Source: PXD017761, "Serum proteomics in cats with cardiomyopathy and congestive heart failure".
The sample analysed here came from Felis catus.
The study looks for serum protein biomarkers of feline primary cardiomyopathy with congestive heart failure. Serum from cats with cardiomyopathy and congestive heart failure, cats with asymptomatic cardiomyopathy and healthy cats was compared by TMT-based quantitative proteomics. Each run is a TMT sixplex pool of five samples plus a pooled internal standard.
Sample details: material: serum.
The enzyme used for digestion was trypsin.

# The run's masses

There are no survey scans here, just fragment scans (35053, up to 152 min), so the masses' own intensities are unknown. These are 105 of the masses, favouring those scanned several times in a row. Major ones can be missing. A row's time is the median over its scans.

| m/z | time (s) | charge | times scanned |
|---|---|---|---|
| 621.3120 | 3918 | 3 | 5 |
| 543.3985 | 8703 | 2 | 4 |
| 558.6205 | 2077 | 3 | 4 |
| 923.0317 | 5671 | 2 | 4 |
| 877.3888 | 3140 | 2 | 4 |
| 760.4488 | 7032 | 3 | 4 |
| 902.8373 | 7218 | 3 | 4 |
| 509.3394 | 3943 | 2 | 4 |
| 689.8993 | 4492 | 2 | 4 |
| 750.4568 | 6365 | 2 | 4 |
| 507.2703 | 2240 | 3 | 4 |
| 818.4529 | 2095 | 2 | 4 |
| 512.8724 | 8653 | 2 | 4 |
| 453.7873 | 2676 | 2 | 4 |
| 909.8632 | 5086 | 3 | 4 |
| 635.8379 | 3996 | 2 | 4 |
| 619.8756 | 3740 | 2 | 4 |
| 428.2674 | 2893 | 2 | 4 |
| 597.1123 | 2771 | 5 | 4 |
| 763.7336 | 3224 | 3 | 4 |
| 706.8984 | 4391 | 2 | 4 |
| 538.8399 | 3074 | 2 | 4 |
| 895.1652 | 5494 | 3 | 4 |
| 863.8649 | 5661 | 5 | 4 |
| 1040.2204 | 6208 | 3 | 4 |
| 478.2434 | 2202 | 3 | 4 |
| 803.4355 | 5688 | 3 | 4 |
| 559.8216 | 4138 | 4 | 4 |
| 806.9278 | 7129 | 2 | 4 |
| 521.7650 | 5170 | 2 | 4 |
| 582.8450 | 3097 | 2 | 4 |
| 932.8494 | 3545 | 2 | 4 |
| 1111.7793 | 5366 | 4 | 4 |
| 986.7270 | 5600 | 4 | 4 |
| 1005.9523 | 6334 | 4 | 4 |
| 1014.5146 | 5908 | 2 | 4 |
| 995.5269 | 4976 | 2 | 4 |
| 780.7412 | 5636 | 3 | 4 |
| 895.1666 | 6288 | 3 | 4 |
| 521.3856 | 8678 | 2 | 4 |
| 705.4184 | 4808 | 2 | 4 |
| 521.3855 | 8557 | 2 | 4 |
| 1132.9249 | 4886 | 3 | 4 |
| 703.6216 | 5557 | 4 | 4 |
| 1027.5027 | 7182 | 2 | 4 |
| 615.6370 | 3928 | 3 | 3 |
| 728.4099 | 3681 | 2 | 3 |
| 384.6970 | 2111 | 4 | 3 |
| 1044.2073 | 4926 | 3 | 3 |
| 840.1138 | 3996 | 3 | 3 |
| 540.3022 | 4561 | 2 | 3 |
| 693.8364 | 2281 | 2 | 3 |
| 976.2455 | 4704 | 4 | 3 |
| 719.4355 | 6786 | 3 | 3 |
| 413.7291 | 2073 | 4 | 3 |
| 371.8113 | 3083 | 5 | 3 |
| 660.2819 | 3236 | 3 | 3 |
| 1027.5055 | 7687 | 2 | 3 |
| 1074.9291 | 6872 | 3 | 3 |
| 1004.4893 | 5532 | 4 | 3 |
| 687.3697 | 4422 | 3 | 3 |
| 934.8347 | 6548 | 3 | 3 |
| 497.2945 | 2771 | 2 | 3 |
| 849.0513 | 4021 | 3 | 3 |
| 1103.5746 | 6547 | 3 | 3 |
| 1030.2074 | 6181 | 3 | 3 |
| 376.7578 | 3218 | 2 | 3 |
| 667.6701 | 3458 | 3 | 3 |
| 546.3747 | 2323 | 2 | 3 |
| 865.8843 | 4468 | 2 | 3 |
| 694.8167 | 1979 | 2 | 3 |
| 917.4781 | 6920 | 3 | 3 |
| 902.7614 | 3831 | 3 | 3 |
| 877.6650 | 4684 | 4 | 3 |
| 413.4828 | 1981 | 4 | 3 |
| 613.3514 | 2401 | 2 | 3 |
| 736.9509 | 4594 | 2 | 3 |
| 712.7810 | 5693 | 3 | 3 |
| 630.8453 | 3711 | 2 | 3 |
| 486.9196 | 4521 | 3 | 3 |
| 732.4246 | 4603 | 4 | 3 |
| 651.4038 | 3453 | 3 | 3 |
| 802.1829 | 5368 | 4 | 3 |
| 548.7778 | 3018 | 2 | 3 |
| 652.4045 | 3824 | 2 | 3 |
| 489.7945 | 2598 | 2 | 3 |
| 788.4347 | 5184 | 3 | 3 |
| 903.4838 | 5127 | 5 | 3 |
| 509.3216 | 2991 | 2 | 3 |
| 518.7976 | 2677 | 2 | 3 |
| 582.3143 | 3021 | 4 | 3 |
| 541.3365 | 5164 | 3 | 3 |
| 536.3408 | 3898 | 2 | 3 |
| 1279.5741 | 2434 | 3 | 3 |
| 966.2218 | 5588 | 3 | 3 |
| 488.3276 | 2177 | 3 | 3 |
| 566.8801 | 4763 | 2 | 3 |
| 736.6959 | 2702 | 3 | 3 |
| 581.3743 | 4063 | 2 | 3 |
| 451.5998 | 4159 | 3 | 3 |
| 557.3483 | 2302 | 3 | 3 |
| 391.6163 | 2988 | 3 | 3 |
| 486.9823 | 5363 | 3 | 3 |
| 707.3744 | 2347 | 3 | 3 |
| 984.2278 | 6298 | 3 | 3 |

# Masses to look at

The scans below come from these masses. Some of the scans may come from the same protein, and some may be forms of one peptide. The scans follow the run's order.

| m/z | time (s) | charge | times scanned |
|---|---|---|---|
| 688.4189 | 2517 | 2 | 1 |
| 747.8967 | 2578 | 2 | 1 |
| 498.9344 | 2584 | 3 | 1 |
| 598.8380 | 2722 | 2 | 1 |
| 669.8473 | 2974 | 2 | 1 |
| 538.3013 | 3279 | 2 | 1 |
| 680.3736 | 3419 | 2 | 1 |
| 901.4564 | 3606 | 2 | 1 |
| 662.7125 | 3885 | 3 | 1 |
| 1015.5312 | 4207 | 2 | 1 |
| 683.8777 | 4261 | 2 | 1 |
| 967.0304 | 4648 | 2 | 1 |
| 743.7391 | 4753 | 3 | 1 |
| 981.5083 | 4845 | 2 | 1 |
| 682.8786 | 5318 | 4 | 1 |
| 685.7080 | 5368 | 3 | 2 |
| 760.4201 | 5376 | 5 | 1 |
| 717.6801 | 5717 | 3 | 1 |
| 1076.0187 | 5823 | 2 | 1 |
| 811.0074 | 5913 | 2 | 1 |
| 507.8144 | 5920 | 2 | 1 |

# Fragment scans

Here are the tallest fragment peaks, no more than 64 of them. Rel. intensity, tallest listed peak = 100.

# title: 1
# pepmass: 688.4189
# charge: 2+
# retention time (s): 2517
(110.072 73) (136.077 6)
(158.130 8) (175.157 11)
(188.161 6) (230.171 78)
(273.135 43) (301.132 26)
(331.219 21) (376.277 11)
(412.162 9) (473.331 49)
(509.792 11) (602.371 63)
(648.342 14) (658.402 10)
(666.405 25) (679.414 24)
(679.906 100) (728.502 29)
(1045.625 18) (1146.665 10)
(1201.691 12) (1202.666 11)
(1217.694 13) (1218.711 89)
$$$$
Fragment assignments:
ion	m/z
y1	376.277
y2	473.331
y4	728.502
y7	1045.625
b1	331.219
b4	648.342
precursor-H2O++	679.414
precursor-NH3++	679.906
whole tag	230.171
Interpretation: (tmt)-TTSEVRPK(tmt) (98%)
Source protein: Multifunctional fusion protein (A0ABI7X6W9)

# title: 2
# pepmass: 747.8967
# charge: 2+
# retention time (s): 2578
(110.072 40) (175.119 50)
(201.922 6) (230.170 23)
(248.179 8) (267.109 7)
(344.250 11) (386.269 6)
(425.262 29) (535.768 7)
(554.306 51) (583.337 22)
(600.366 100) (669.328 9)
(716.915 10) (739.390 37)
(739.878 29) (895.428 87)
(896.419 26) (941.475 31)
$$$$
Fragment assignments:
ion	m/z
y1	175.119
y3	425.262
y4	554.306
y5	669.328
y7	895.428
b1	386.269
b3	600.366
b6	941.475
b7++	535.768
b3-NH3	583.337
precursor-NH3++	739.390
int(EH)	267.109
imm. H	110.072
whole tag	230.170
Interpretation: (tmt)-RVDPEDEHLR (99%)
Source protein: Multifunctional fusion protein (A0ABI7X6W9)

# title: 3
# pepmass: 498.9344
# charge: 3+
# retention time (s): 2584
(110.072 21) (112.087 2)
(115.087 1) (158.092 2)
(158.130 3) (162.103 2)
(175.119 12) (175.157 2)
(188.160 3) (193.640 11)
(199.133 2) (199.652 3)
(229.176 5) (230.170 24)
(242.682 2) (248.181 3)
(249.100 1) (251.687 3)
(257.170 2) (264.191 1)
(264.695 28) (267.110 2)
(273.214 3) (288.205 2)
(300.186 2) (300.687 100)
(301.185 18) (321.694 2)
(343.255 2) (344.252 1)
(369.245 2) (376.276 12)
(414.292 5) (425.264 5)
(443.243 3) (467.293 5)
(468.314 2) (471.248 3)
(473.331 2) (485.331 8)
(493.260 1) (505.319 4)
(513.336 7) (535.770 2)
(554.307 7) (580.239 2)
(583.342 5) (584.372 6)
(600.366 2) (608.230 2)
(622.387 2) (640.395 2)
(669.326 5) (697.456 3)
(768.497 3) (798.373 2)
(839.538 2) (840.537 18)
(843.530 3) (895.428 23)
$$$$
The same neutral mass as scan 2, in a different charge state and at about the same time. Recurring here: that scan's b3, b7++, y1, y3, y4, y5 and y7.
Fragment assignments:
ion	m/z
y1	175.119
y2	288.205
y3	425.264
y4	554.307
y5	669.326
y6	798.373
y7	895.428
b1++	193.640
b3	600.366
b3++	300.687
b6++	471.248
b7++	535.770
y1-NH3	158.092
b2-NH3	468.314
b3-NH3	583.342
precursor-NH3+++	493.260
int(EH-H2O)	249.100
int(EH)	267.110
int(PEDEH)	608.230
imm. H	110.072
imm. R-NH3	112.087
whole tag	230.170
Interpretation: (tmt)-RVDPEDEHLR (99%)
Source protein: Multifunctional fusion protein (A0ABI7X6W9)

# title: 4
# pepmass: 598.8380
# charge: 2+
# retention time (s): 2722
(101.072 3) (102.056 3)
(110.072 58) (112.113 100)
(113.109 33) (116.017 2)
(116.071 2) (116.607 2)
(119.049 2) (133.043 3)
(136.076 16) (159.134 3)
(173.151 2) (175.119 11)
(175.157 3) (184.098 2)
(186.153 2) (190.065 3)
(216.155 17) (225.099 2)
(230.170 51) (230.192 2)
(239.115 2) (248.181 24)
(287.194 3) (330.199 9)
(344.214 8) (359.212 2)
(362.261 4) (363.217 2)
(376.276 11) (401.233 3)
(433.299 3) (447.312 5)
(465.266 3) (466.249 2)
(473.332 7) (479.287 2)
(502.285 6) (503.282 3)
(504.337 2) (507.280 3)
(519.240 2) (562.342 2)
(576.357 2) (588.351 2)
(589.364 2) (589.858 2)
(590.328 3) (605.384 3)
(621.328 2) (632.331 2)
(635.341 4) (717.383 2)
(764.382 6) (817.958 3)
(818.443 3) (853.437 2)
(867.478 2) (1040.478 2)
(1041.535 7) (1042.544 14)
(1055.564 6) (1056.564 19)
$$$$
Fragment assignments:
ion	m/z
y1	376.276
y2	433.299
y3	504.337
b1	344.214
b2	401.233
b5	764.382
precursor-NH3++	590.328
imm. E	102.056
imm. Y	136.076
whole tag	230.170
Interpretation: (tmt)-NGYEAGK(tmt) (55%); something unlisted (45%)
Source protein: Cadherin domain-containing protein (PCDH7, A0ABI7WCH3), if the peptide is right

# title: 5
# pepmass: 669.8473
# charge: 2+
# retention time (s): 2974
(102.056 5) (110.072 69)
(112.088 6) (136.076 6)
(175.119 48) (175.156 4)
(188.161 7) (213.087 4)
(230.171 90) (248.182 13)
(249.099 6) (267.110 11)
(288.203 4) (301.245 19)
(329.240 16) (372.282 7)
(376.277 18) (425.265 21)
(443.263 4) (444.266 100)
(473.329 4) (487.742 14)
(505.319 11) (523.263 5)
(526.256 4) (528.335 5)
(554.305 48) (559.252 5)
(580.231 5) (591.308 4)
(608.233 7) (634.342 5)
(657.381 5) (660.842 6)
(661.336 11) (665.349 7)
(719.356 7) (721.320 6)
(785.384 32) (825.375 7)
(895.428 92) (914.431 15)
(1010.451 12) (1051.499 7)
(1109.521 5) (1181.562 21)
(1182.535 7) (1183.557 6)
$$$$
Compared with scan 2, this peptide measures about 156.10 Da lighter. Shared peaks include scan 2's y1, y3, y4 and y7. Shifted by that mass: that scan's b3 to 444.266 (b2 here), b6 to 785.384 (b5 here).
Fragment assignments:
ion	m/z
y1	175.119
y2	288.203
y3	425.265
y4	554.305
y7	895.428
y8	1010.451
b1	329.240
b2	444.266
b5	785.384
b6	914.431
b7	1051.499
a1	301.245
precursor-H2O++	660.842
precursor-NH3++	661.336
int(DP)	213.087
int(EH-H2O)	249.099
int(EH)	267.110
int(PEDEH)	608.233
int(PEDEHL)	721.320
imm. E	102.056
imm. H	110.072
imm. R-NH3	112.088
whole tag	230.171
Interpretation: (tmt)-VDPEDEHLR (99%)
Source protein: Multifunctional fusion protein (A0ABI7X6W9)

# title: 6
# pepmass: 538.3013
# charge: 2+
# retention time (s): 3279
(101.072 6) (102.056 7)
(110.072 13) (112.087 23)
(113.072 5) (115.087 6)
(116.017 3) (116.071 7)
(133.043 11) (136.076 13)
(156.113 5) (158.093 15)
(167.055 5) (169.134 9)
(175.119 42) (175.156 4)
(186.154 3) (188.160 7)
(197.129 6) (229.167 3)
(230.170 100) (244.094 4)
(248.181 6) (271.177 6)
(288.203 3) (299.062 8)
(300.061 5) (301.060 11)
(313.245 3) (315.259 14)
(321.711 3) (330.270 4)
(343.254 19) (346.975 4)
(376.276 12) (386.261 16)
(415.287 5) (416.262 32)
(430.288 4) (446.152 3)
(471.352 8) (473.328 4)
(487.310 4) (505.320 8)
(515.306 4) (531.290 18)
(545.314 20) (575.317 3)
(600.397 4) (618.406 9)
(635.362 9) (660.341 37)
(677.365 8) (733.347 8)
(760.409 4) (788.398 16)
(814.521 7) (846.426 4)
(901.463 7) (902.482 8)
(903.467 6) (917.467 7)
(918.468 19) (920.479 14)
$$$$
Fragment assignments:
ion	m/z
y1	175.119
y2	288.203
y3	416.262
y4	531.290
y6	733.347
b1	343.254
b2	430.288
b3	545.314
b4	660.341
b5	788.398
y1-NH3	158.093
y2-NH3	271.177
a1	315.259
a5	760.409
int(SDDQ)	446.152
imm. Q	101.072
imm. R-NH3	112.087
whole tag	230.170
Interpretation: (tmt)-ISDDQLR (99%)
Source protein: Angiotensinogen (AGT, A0ABI7XUA2)

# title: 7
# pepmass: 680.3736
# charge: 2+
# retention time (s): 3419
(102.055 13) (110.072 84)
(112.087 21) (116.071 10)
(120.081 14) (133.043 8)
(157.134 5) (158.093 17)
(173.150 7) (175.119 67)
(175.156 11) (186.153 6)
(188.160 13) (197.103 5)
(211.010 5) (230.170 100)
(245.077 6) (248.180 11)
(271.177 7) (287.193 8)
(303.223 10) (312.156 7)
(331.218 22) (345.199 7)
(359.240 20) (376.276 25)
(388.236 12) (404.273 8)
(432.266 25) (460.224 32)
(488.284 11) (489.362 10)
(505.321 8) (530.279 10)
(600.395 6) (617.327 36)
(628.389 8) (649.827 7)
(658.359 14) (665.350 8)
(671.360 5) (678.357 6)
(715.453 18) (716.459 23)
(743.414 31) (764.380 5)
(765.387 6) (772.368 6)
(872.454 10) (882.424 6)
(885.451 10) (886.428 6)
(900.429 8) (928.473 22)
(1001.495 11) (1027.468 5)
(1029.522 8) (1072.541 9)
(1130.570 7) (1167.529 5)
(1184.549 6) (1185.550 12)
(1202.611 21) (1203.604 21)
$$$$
Fragment assignments:
ion	m/z
y1	175.119
y3	359.240
y4	488.284
y5	617.327
y8	928.473
y9	1029.522
b1	331.218
b2	432.266
b4	628.389
b5	743.414
b6	872.454
b7	1001.495
b8	1072.541
y1-NH3	158.093
y2-NH3	271.177
a1	303.223
a2	404.273
a4	600.395
precursor-H2O++	671.360
int(PVD)	312.156
imm. E	102.055
imm. R-NH3	112.087
whole tag	230.170
Interpretation: (tmt)-TTPVDEEALR (99%)
Source protein: Angiotensinogen (AGT, A0ABI7XUA2)

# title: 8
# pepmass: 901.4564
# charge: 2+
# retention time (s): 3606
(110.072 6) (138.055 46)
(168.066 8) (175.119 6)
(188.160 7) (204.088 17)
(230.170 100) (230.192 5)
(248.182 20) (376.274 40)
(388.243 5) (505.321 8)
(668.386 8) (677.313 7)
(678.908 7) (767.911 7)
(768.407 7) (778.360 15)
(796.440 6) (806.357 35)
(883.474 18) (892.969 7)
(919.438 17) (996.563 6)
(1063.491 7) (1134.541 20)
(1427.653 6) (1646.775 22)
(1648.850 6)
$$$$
Fragment assignments:
ion	m/z
y1	376.274
y2	505.321
y3	668.386
y5	796.440
y6	883.474
y7	996.563
b2	388.243
b4	677.313
b5	806.357
b6	919.438
b8	1063.491
b9	1134.541
a5	778.360
whole tag	230.170
Interpretation: (tmt)-GTC(cam)EEISGAYEK(tmt) (99%)
Source protein: Protein AMBP (AMBP, E1CJT2)

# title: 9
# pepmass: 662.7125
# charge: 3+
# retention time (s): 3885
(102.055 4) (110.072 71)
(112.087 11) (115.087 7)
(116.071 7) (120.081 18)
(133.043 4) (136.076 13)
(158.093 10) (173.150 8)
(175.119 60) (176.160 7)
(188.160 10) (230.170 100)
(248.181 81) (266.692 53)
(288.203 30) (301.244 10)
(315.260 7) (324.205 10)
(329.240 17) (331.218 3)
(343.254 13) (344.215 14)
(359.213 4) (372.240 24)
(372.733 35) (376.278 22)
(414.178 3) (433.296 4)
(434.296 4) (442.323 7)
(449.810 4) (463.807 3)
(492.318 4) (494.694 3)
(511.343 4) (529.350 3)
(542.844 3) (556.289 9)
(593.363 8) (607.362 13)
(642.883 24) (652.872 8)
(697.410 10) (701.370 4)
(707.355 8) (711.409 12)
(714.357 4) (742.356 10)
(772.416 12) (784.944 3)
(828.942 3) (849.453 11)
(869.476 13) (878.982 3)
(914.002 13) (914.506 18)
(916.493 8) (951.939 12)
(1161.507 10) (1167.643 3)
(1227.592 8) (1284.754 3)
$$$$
Fragment assignments: no assignments
Interpretation: unknown

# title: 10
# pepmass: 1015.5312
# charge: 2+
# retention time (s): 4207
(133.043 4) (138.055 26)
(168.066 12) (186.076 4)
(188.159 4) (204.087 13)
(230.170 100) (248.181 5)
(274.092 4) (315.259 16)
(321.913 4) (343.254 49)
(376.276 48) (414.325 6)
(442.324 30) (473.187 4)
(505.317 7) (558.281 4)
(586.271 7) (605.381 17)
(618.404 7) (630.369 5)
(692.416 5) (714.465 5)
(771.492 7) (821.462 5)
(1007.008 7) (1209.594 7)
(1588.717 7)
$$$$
Fragment assignments:
ion	m/z
y1	376.276
y2	505.317
y3	618.404
y8	1209.594
y11	1588.717
b1	343.254
b2	442.324
b3	605.381
b4	692.416
b5	821.462
a1	315.259
a2	414.325
precursor-NH3++	1007.008
imm. C(cam)	133.043
whole tag	230.170
Interpretation: (tmt)-LVYSESSC(cam)EQLEK(tmt) (99%)
Source protein: Angiotensinogen (AGT, A0ABI7XUA2)

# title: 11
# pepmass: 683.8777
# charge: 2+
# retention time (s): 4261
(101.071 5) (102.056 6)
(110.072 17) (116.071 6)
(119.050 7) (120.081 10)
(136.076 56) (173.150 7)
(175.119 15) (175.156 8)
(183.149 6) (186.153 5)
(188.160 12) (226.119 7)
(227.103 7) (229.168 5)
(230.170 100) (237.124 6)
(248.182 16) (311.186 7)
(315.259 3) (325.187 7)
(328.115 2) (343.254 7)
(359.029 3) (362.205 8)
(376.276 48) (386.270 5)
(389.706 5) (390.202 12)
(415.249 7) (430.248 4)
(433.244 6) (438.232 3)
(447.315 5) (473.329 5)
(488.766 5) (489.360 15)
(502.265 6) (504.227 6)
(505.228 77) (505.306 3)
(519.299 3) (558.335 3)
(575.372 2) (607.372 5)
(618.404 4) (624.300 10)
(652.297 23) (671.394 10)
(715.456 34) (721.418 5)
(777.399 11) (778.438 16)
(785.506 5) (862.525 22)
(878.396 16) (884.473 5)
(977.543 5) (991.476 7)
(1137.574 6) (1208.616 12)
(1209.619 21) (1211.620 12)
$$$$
Fragment assignments:
ion	m/z
y1	376.276
y2	489.360
y3	618.404
y4	715.456
y5	862.525
y6	977.543
b1	390.202
b2	505.228
b3	652.297
b5	878.396
b6	991.476
a1	362.205
a3	624.300
imm. E	102.056
imm. F	120.081
whole tag	230.170
Interpretation: (tmt)-C(cam)DFPEIK(tmt) (99%)
Source protein: Sushi domain-containing protein (A0ABI7ZLC8)

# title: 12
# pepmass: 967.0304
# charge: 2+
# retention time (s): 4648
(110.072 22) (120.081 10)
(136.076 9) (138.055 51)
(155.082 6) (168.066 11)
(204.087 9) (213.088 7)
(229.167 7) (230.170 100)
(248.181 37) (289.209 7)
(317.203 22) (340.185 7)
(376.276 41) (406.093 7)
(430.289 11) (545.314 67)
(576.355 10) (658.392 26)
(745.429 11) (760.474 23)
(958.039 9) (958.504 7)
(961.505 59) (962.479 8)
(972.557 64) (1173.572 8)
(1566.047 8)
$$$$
Fragment assignments:
ion	m/z
y1	376.276
y3	576.355
y5	760.474
y7	972.557
b1	317.203
b2	430.289
b3	545.314
b4	658.392
b5	745.429
b7	961.505
a1	289.209
int(DP)	213.088
whole tag	230.170
Interpretation: (tmt)-SLDLSTDPDLAAEK(tmt) (99%)
Source protein: Angiotensinogen (AGT, A0ABI7XUA2)

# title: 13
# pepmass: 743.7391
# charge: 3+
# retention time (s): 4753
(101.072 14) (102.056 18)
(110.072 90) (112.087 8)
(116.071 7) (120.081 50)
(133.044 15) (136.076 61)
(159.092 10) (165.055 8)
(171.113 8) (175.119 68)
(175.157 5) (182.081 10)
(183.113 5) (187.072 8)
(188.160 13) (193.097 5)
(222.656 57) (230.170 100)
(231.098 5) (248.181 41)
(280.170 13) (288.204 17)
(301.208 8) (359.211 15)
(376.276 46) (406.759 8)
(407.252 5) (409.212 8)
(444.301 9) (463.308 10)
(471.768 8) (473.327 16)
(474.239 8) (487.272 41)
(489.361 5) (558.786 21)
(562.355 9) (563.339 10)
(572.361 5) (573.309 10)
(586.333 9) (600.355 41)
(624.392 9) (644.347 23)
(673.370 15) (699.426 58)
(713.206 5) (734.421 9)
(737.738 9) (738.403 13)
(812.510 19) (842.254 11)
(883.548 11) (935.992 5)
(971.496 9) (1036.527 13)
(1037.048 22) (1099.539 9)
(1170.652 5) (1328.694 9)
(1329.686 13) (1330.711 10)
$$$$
Fragment assignments:
ion	m/z
y1	175.119
y2	288.204
y3	444.301
y3++	222.656
y4++	280.170
y6++	409.212
y9++	558.786
y16++	935.992
b1	359.211
b2	487.272
b3	600.355
b4	699.426
b5	812.510
b6	883.548
b9	1170.652
b15++	971.496
y9-NH3	1099.539
a3	572.361
precursor-H2O+++	737.738
imm. Q	101.072
imm. E	102.056
imm. R-NH3	112.087
whole tag	230.170
Interpretation: (tmt)-EQLVLATEGLEEEDRLR (99%)
Source protein: Angiotensinogen (AGT, A0ABI7XUA2)

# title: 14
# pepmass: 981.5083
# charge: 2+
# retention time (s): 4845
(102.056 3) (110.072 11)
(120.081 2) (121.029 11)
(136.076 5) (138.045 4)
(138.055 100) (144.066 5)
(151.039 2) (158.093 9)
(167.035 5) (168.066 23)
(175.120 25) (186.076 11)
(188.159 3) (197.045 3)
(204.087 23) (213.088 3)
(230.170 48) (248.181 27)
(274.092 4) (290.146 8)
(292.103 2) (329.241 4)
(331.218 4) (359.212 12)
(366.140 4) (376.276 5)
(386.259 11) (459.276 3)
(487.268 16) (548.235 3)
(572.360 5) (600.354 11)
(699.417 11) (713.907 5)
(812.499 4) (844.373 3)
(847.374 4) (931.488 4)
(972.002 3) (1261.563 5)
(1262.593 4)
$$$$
Fragment assignments:
ion	m/z
y1	175.120
y2	290.146
y4	548.235
y7	847.374
b1	359.212
b2	487.268
b3	600.354
b4	699.417
b5	812.499
y1-NH3	158.093
a1	331.218
a2	459.276
a3	572.360
precursor-NH3++	972.002
imm. E	102.056
whole tag	230.170
Interpretation: (tmt)-EQLVLATEGLEEEDR via the M+2 peak (99%)
Source protein: Angiotensinogen (AGT, A0ABI7XUA2)

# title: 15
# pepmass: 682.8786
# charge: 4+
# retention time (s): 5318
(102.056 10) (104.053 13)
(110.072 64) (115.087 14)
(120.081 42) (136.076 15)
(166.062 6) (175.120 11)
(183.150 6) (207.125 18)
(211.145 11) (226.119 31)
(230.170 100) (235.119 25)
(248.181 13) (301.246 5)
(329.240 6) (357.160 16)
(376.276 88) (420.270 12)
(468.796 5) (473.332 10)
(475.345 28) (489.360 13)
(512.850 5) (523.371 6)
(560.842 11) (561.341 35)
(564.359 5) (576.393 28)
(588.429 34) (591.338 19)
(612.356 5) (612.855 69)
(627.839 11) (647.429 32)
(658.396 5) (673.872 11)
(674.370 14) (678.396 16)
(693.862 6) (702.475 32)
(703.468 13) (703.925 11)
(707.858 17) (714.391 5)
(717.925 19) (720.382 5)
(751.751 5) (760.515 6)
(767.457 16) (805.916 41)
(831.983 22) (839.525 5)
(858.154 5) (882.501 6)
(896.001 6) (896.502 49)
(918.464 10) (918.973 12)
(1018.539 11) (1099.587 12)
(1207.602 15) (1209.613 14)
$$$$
Fragment assignments:
ion	m/z
y1	376.276
y2	489.360
y3	576.393
y4	647.429
y5	760.515
b4	658.396
b8	1018.539
b10++	627.839
b11++	707.858
b13++	805.916
b15++	918.464
y14-H2O++	896.502
int(C(cam)PV)	357.160
imm. E	102.056
imm. M	104.053
imm. H	110.072
whole tag	230.170
b15++ isotope	918.973
Interpretation: (tmt)-SLEVMGATVHC(cam)PVPQMIASLK(tmt) via the M+2 peak (98%)
Source protein: Multifunctional fusion protein (A0ABI7X6W9)

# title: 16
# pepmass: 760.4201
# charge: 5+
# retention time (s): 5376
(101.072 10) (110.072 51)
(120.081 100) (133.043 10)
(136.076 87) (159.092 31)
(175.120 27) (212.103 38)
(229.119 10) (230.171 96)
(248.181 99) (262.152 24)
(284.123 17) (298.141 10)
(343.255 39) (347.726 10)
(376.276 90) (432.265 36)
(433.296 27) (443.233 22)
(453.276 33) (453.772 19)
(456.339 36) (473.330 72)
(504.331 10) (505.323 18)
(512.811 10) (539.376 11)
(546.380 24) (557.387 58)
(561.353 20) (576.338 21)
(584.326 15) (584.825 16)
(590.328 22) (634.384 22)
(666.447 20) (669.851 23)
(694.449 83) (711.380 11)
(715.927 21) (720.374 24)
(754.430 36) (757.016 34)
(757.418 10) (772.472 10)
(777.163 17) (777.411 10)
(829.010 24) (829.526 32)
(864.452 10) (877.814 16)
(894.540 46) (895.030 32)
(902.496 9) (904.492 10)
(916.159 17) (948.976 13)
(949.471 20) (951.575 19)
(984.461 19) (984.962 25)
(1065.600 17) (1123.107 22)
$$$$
Fragment assignments: no assignments
Interpretation: no reliable match

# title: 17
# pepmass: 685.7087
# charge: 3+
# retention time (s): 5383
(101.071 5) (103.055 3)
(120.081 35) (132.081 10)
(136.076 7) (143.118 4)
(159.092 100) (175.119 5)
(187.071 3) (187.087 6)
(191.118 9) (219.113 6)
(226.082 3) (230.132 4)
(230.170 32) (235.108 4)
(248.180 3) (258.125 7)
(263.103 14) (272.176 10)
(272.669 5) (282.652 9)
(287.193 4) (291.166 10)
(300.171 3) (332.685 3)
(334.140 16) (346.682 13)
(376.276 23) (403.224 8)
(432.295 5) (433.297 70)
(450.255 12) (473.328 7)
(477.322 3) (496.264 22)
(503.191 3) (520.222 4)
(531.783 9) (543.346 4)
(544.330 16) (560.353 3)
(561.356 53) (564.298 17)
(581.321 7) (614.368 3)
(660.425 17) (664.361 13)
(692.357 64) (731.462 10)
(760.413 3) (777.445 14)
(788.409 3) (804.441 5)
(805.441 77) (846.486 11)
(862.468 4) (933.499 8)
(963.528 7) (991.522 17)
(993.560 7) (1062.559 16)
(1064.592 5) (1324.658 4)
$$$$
Fragment assignments:
ion	m/z
y1	376.276
y2	433.297
y3	561.356
y4	660.425
y5	731.462
y6	846.486
y7	993.560
y8	1064.592
b1	287.193
b2	450.255
b3	564.298
b4	692.357
b5	805.441
b6	991.522
b7	1062.559
b9	1324.658
y3-H2O	543.346
y3-NH3	544.330
y3-NH3++	272.669
b5-NH3	788.409
a4	664.361
a5	777.445
a6	963.528
int(DA)	187.071
int(AF-CO)	191.118
int(AF)	219.113
int(FD-CO)	235.108
int(WA)	258.125
int(FD)	263.103
int(LW-CO)	272.176
int(LW)	300.171
int(AFD)	334.140
int(WAFD)	520.222
imm. Q	101.071
imm. F	120.081
imm. Y	136.076
imm. W	159.092
whole tag	230.170
Interpretation: (tmt)-GYNQLWAFDAVQGK(tmt) (99%)
Source protein: Protein AMBP (AMBP, E1CJT2)

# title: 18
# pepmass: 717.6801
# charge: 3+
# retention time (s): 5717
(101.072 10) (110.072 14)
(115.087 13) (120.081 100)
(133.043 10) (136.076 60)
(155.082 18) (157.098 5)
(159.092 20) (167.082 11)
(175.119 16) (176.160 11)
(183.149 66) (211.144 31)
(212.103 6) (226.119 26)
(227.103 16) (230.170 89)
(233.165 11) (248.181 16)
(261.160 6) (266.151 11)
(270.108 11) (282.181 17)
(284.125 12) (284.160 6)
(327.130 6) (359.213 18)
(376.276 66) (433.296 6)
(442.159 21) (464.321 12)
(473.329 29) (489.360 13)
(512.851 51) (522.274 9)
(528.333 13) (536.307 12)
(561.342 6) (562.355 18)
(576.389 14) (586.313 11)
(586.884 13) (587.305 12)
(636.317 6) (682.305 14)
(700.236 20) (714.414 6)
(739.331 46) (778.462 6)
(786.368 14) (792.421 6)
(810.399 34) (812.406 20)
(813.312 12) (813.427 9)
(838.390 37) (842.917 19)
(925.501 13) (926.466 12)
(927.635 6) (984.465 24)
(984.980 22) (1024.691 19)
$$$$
Fragment assignments:
ion	m/z
b1	359.213
b2	522.274
b3	682.305
b4	739.331
b5	838.390
a5	810.399
imm. C(cam)	133.043
imm. Y	136.076
whole tag	230.170
Interpretation: (tmt)-EYC(cam)GVPGN(deam)GDEELLPIAS via the M+1 peak (40%); something unlisted (60%)
Source protein: Protein AMBP (AMBP, E1CJT2), if the peptide is right

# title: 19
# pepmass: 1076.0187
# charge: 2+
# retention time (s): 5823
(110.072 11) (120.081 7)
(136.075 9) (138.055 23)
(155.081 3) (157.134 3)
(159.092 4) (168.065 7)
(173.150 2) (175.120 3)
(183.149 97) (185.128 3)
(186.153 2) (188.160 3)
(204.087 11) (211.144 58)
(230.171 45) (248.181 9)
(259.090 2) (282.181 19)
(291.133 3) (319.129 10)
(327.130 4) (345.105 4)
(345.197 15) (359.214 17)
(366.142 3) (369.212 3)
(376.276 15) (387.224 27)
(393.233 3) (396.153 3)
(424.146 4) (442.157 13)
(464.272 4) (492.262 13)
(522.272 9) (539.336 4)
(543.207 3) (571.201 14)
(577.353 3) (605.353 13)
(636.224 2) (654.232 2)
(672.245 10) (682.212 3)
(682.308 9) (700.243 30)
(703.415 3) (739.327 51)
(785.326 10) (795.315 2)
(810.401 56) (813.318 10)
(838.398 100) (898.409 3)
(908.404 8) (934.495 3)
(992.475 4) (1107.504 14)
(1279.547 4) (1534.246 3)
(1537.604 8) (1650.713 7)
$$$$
Fragment assignments:
ion	m/z
y4	387.224
b1	359.214
b2	522.272
b3	682.308
b4	739.327
b5	838.398
b7	992.475
b8	1107.504
b10	1279.547
b13	1650.713
y4-H2O	369.212
a5	810.401
int(PIA)	282.181
int(PGN(deam)G)	327.130
int(GN(deam)GD)	345.105
int(PGN(deam)GD)	442.157
int(PGN(deam)GDE)	571.201
imm. Y	136.075
whole tag	230.171
Interpretation: (tmt)-EYC(cam)GVPGN(deam)GDEELLPIAS via the M+1 peak (60%); something unlisted (40%)
Source protein: Protein AMBP (AMBP, E1CJT2), if the peptide is right

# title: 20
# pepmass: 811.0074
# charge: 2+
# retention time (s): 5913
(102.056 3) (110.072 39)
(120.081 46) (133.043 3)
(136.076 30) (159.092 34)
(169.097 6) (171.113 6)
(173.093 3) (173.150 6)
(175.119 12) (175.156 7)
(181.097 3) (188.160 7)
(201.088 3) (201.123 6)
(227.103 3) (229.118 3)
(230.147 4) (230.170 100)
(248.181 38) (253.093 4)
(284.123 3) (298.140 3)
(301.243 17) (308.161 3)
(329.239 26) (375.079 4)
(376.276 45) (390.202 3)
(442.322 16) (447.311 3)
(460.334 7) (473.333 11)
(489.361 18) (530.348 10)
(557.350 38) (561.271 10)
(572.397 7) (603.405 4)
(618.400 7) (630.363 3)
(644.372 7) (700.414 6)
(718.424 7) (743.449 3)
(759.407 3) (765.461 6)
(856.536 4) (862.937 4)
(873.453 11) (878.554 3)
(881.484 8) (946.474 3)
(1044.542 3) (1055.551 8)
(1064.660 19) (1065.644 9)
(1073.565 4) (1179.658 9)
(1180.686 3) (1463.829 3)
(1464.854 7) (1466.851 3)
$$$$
Fragment assignments:
ion	m/z
y1	376.276
y2	489.361
y3	618.400
y4	765.461
y5	878.554
y7	1064.660
b1	329.239
b2	442.322
b3	557.350
b5	743.449
b6	856.536
a1	301.243
int(LFE)	390.202
imm. E	102.056
imm. F	120.081
whole tag	230.170
Interpretation: (tmt)-VLN(deam)SVLFELK(tmt) (99%)
Source protein: Angiotensinogen (AGT, A0ABI7XUA2)

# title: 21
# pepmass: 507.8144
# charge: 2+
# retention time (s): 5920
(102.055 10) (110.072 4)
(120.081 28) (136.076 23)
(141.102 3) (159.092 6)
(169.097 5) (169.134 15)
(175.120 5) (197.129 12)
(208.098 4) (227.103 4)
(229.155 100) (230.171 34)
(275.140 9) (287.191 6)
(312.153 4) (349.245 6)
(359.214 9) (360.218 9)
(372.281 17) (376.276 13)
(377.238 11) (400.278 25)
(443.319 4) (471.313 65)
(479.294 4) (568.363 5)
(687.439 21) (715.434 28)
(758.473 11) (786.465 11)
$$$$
Fragment assignments:
ion	m/z
y2	229.155
b1	287.191
b2	400.278
b3	471.313
b4	568.363
b5	715.434
b6	786.465
a2	372.281
a3	443.319
a5	687.439
a6	758.473
int(AP-CO)	141.102
int(AP)	169.097
imm. F	120.081
whole tag	230.171
Interpretation: (tmt)-GLAPFAPI (99%)
Source protein: Angiotensinogen (AGT, A0ABI7XUA2)

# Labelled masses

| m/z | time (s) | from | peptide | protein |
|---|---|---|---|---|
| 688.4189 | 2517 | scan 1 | (tmt)-TTSEVRPK(tmt) | Multifunctional fusion protein (A0ABI7X6W9) |
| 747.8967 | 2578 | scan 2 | (tmt)-RVDPEDEHLR | Multifunctional fusion protein (A0ABI7X6W9) |
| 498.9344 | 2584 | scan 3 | (tmt)-RVDPEDEHLR | Multifunctional fusion protein (A0ABI7X6W9) |
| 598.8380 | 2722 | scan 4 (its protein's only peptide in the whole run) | (tmt)-NGYEAGK(tmt) (uncertain) | PCDH7, if the peptide is right (rests on one peptide) |
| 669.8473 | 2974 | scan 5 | (tmt)-VDPEDEHLR | Multifunctional fusion protein (A0ABI7X6W9) |
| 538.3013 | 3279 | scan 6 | (tmt)-ISDDQLR | AGT |
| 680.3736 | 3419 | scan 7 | (tmt)-TTPVDEEALR | AGT |
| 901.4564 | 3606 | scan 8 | (tmt)-GTC(cam)EEISGAYEK(tmt) | AMBP |
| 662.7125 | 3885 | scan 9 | unknown | - |
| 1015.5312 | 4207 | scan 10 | (tmt)-LVYSESSC(cam)EQLEK(tmt) | AGT |
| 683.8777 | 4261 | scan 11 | (tmt)-C(cam)DFPEIK(tmt) | Sushi domain-containing protein (A0ABI7ZLC8) |
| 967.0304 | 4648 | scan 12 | (tmt)-SLDLSTDPDLAAEK(tmt) | AGT |
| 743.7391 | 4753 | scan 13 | (tmt)-EQLVLATEGLEEEDRLR | AGT |
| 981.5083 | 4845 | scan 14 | (tmt)-EQLVLATEGLEEEDR via the M+2 peak | AGT |
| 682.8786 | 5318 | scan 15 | (tmt)-SLEVMGATVHC(cam)PVPQMIASLK(tmt) via the M+2 peak | Multifunctional fusion protein (A0ABI7X6W9) |
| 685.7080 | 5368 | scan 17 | (tmt)-GYNQLWAFDAVQGK(tmt) | AMBP |
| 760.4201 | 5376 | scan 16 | unknown | - |
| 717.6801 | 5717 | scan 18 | (tmt)-EYC(cam)GVPGN(deam)GDEELLPIAS via the M+1 peak (only a guess) | AMBP, if the peptide is right |
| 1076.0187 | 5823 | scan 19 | (tmt)-EYC(cam)GVPGN(deam)GDEELLPIAS via the M+1 peak (uncertain) | AMBP, if the peptide is right |
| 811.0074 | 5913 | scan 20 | (tmt)-VLN(deam)SVLFELK(tmt) | AGT |
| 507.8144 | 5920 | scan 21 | (tmt)-GLAPFAPI | AGT |

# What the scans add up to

- Scans 1, 2, 3, 5 and 15: 4 peptides of Multifunctional fusion protein (A0ABI7X6W9). These scans cover residues 34-43, 49-56 and 60-80 of its 127 residues.
- Scans 6, 7, 10, 12, 13, 14, 20 and 21: 8 peptides of Angiotensinogen (AGT, A0ABI7XUA2). These scans cover residues 35-47, 67-93, 217-224, 229-242, 406-412 and 416-425 of its 478 residues.
- Scans 8 and 17: 2 peptides of Protein AMBP (AMBP, E1CJT2). These scans cover residues 89-100 and 298-311 of its 352 residues. Scans 18 and 19 may belong here too.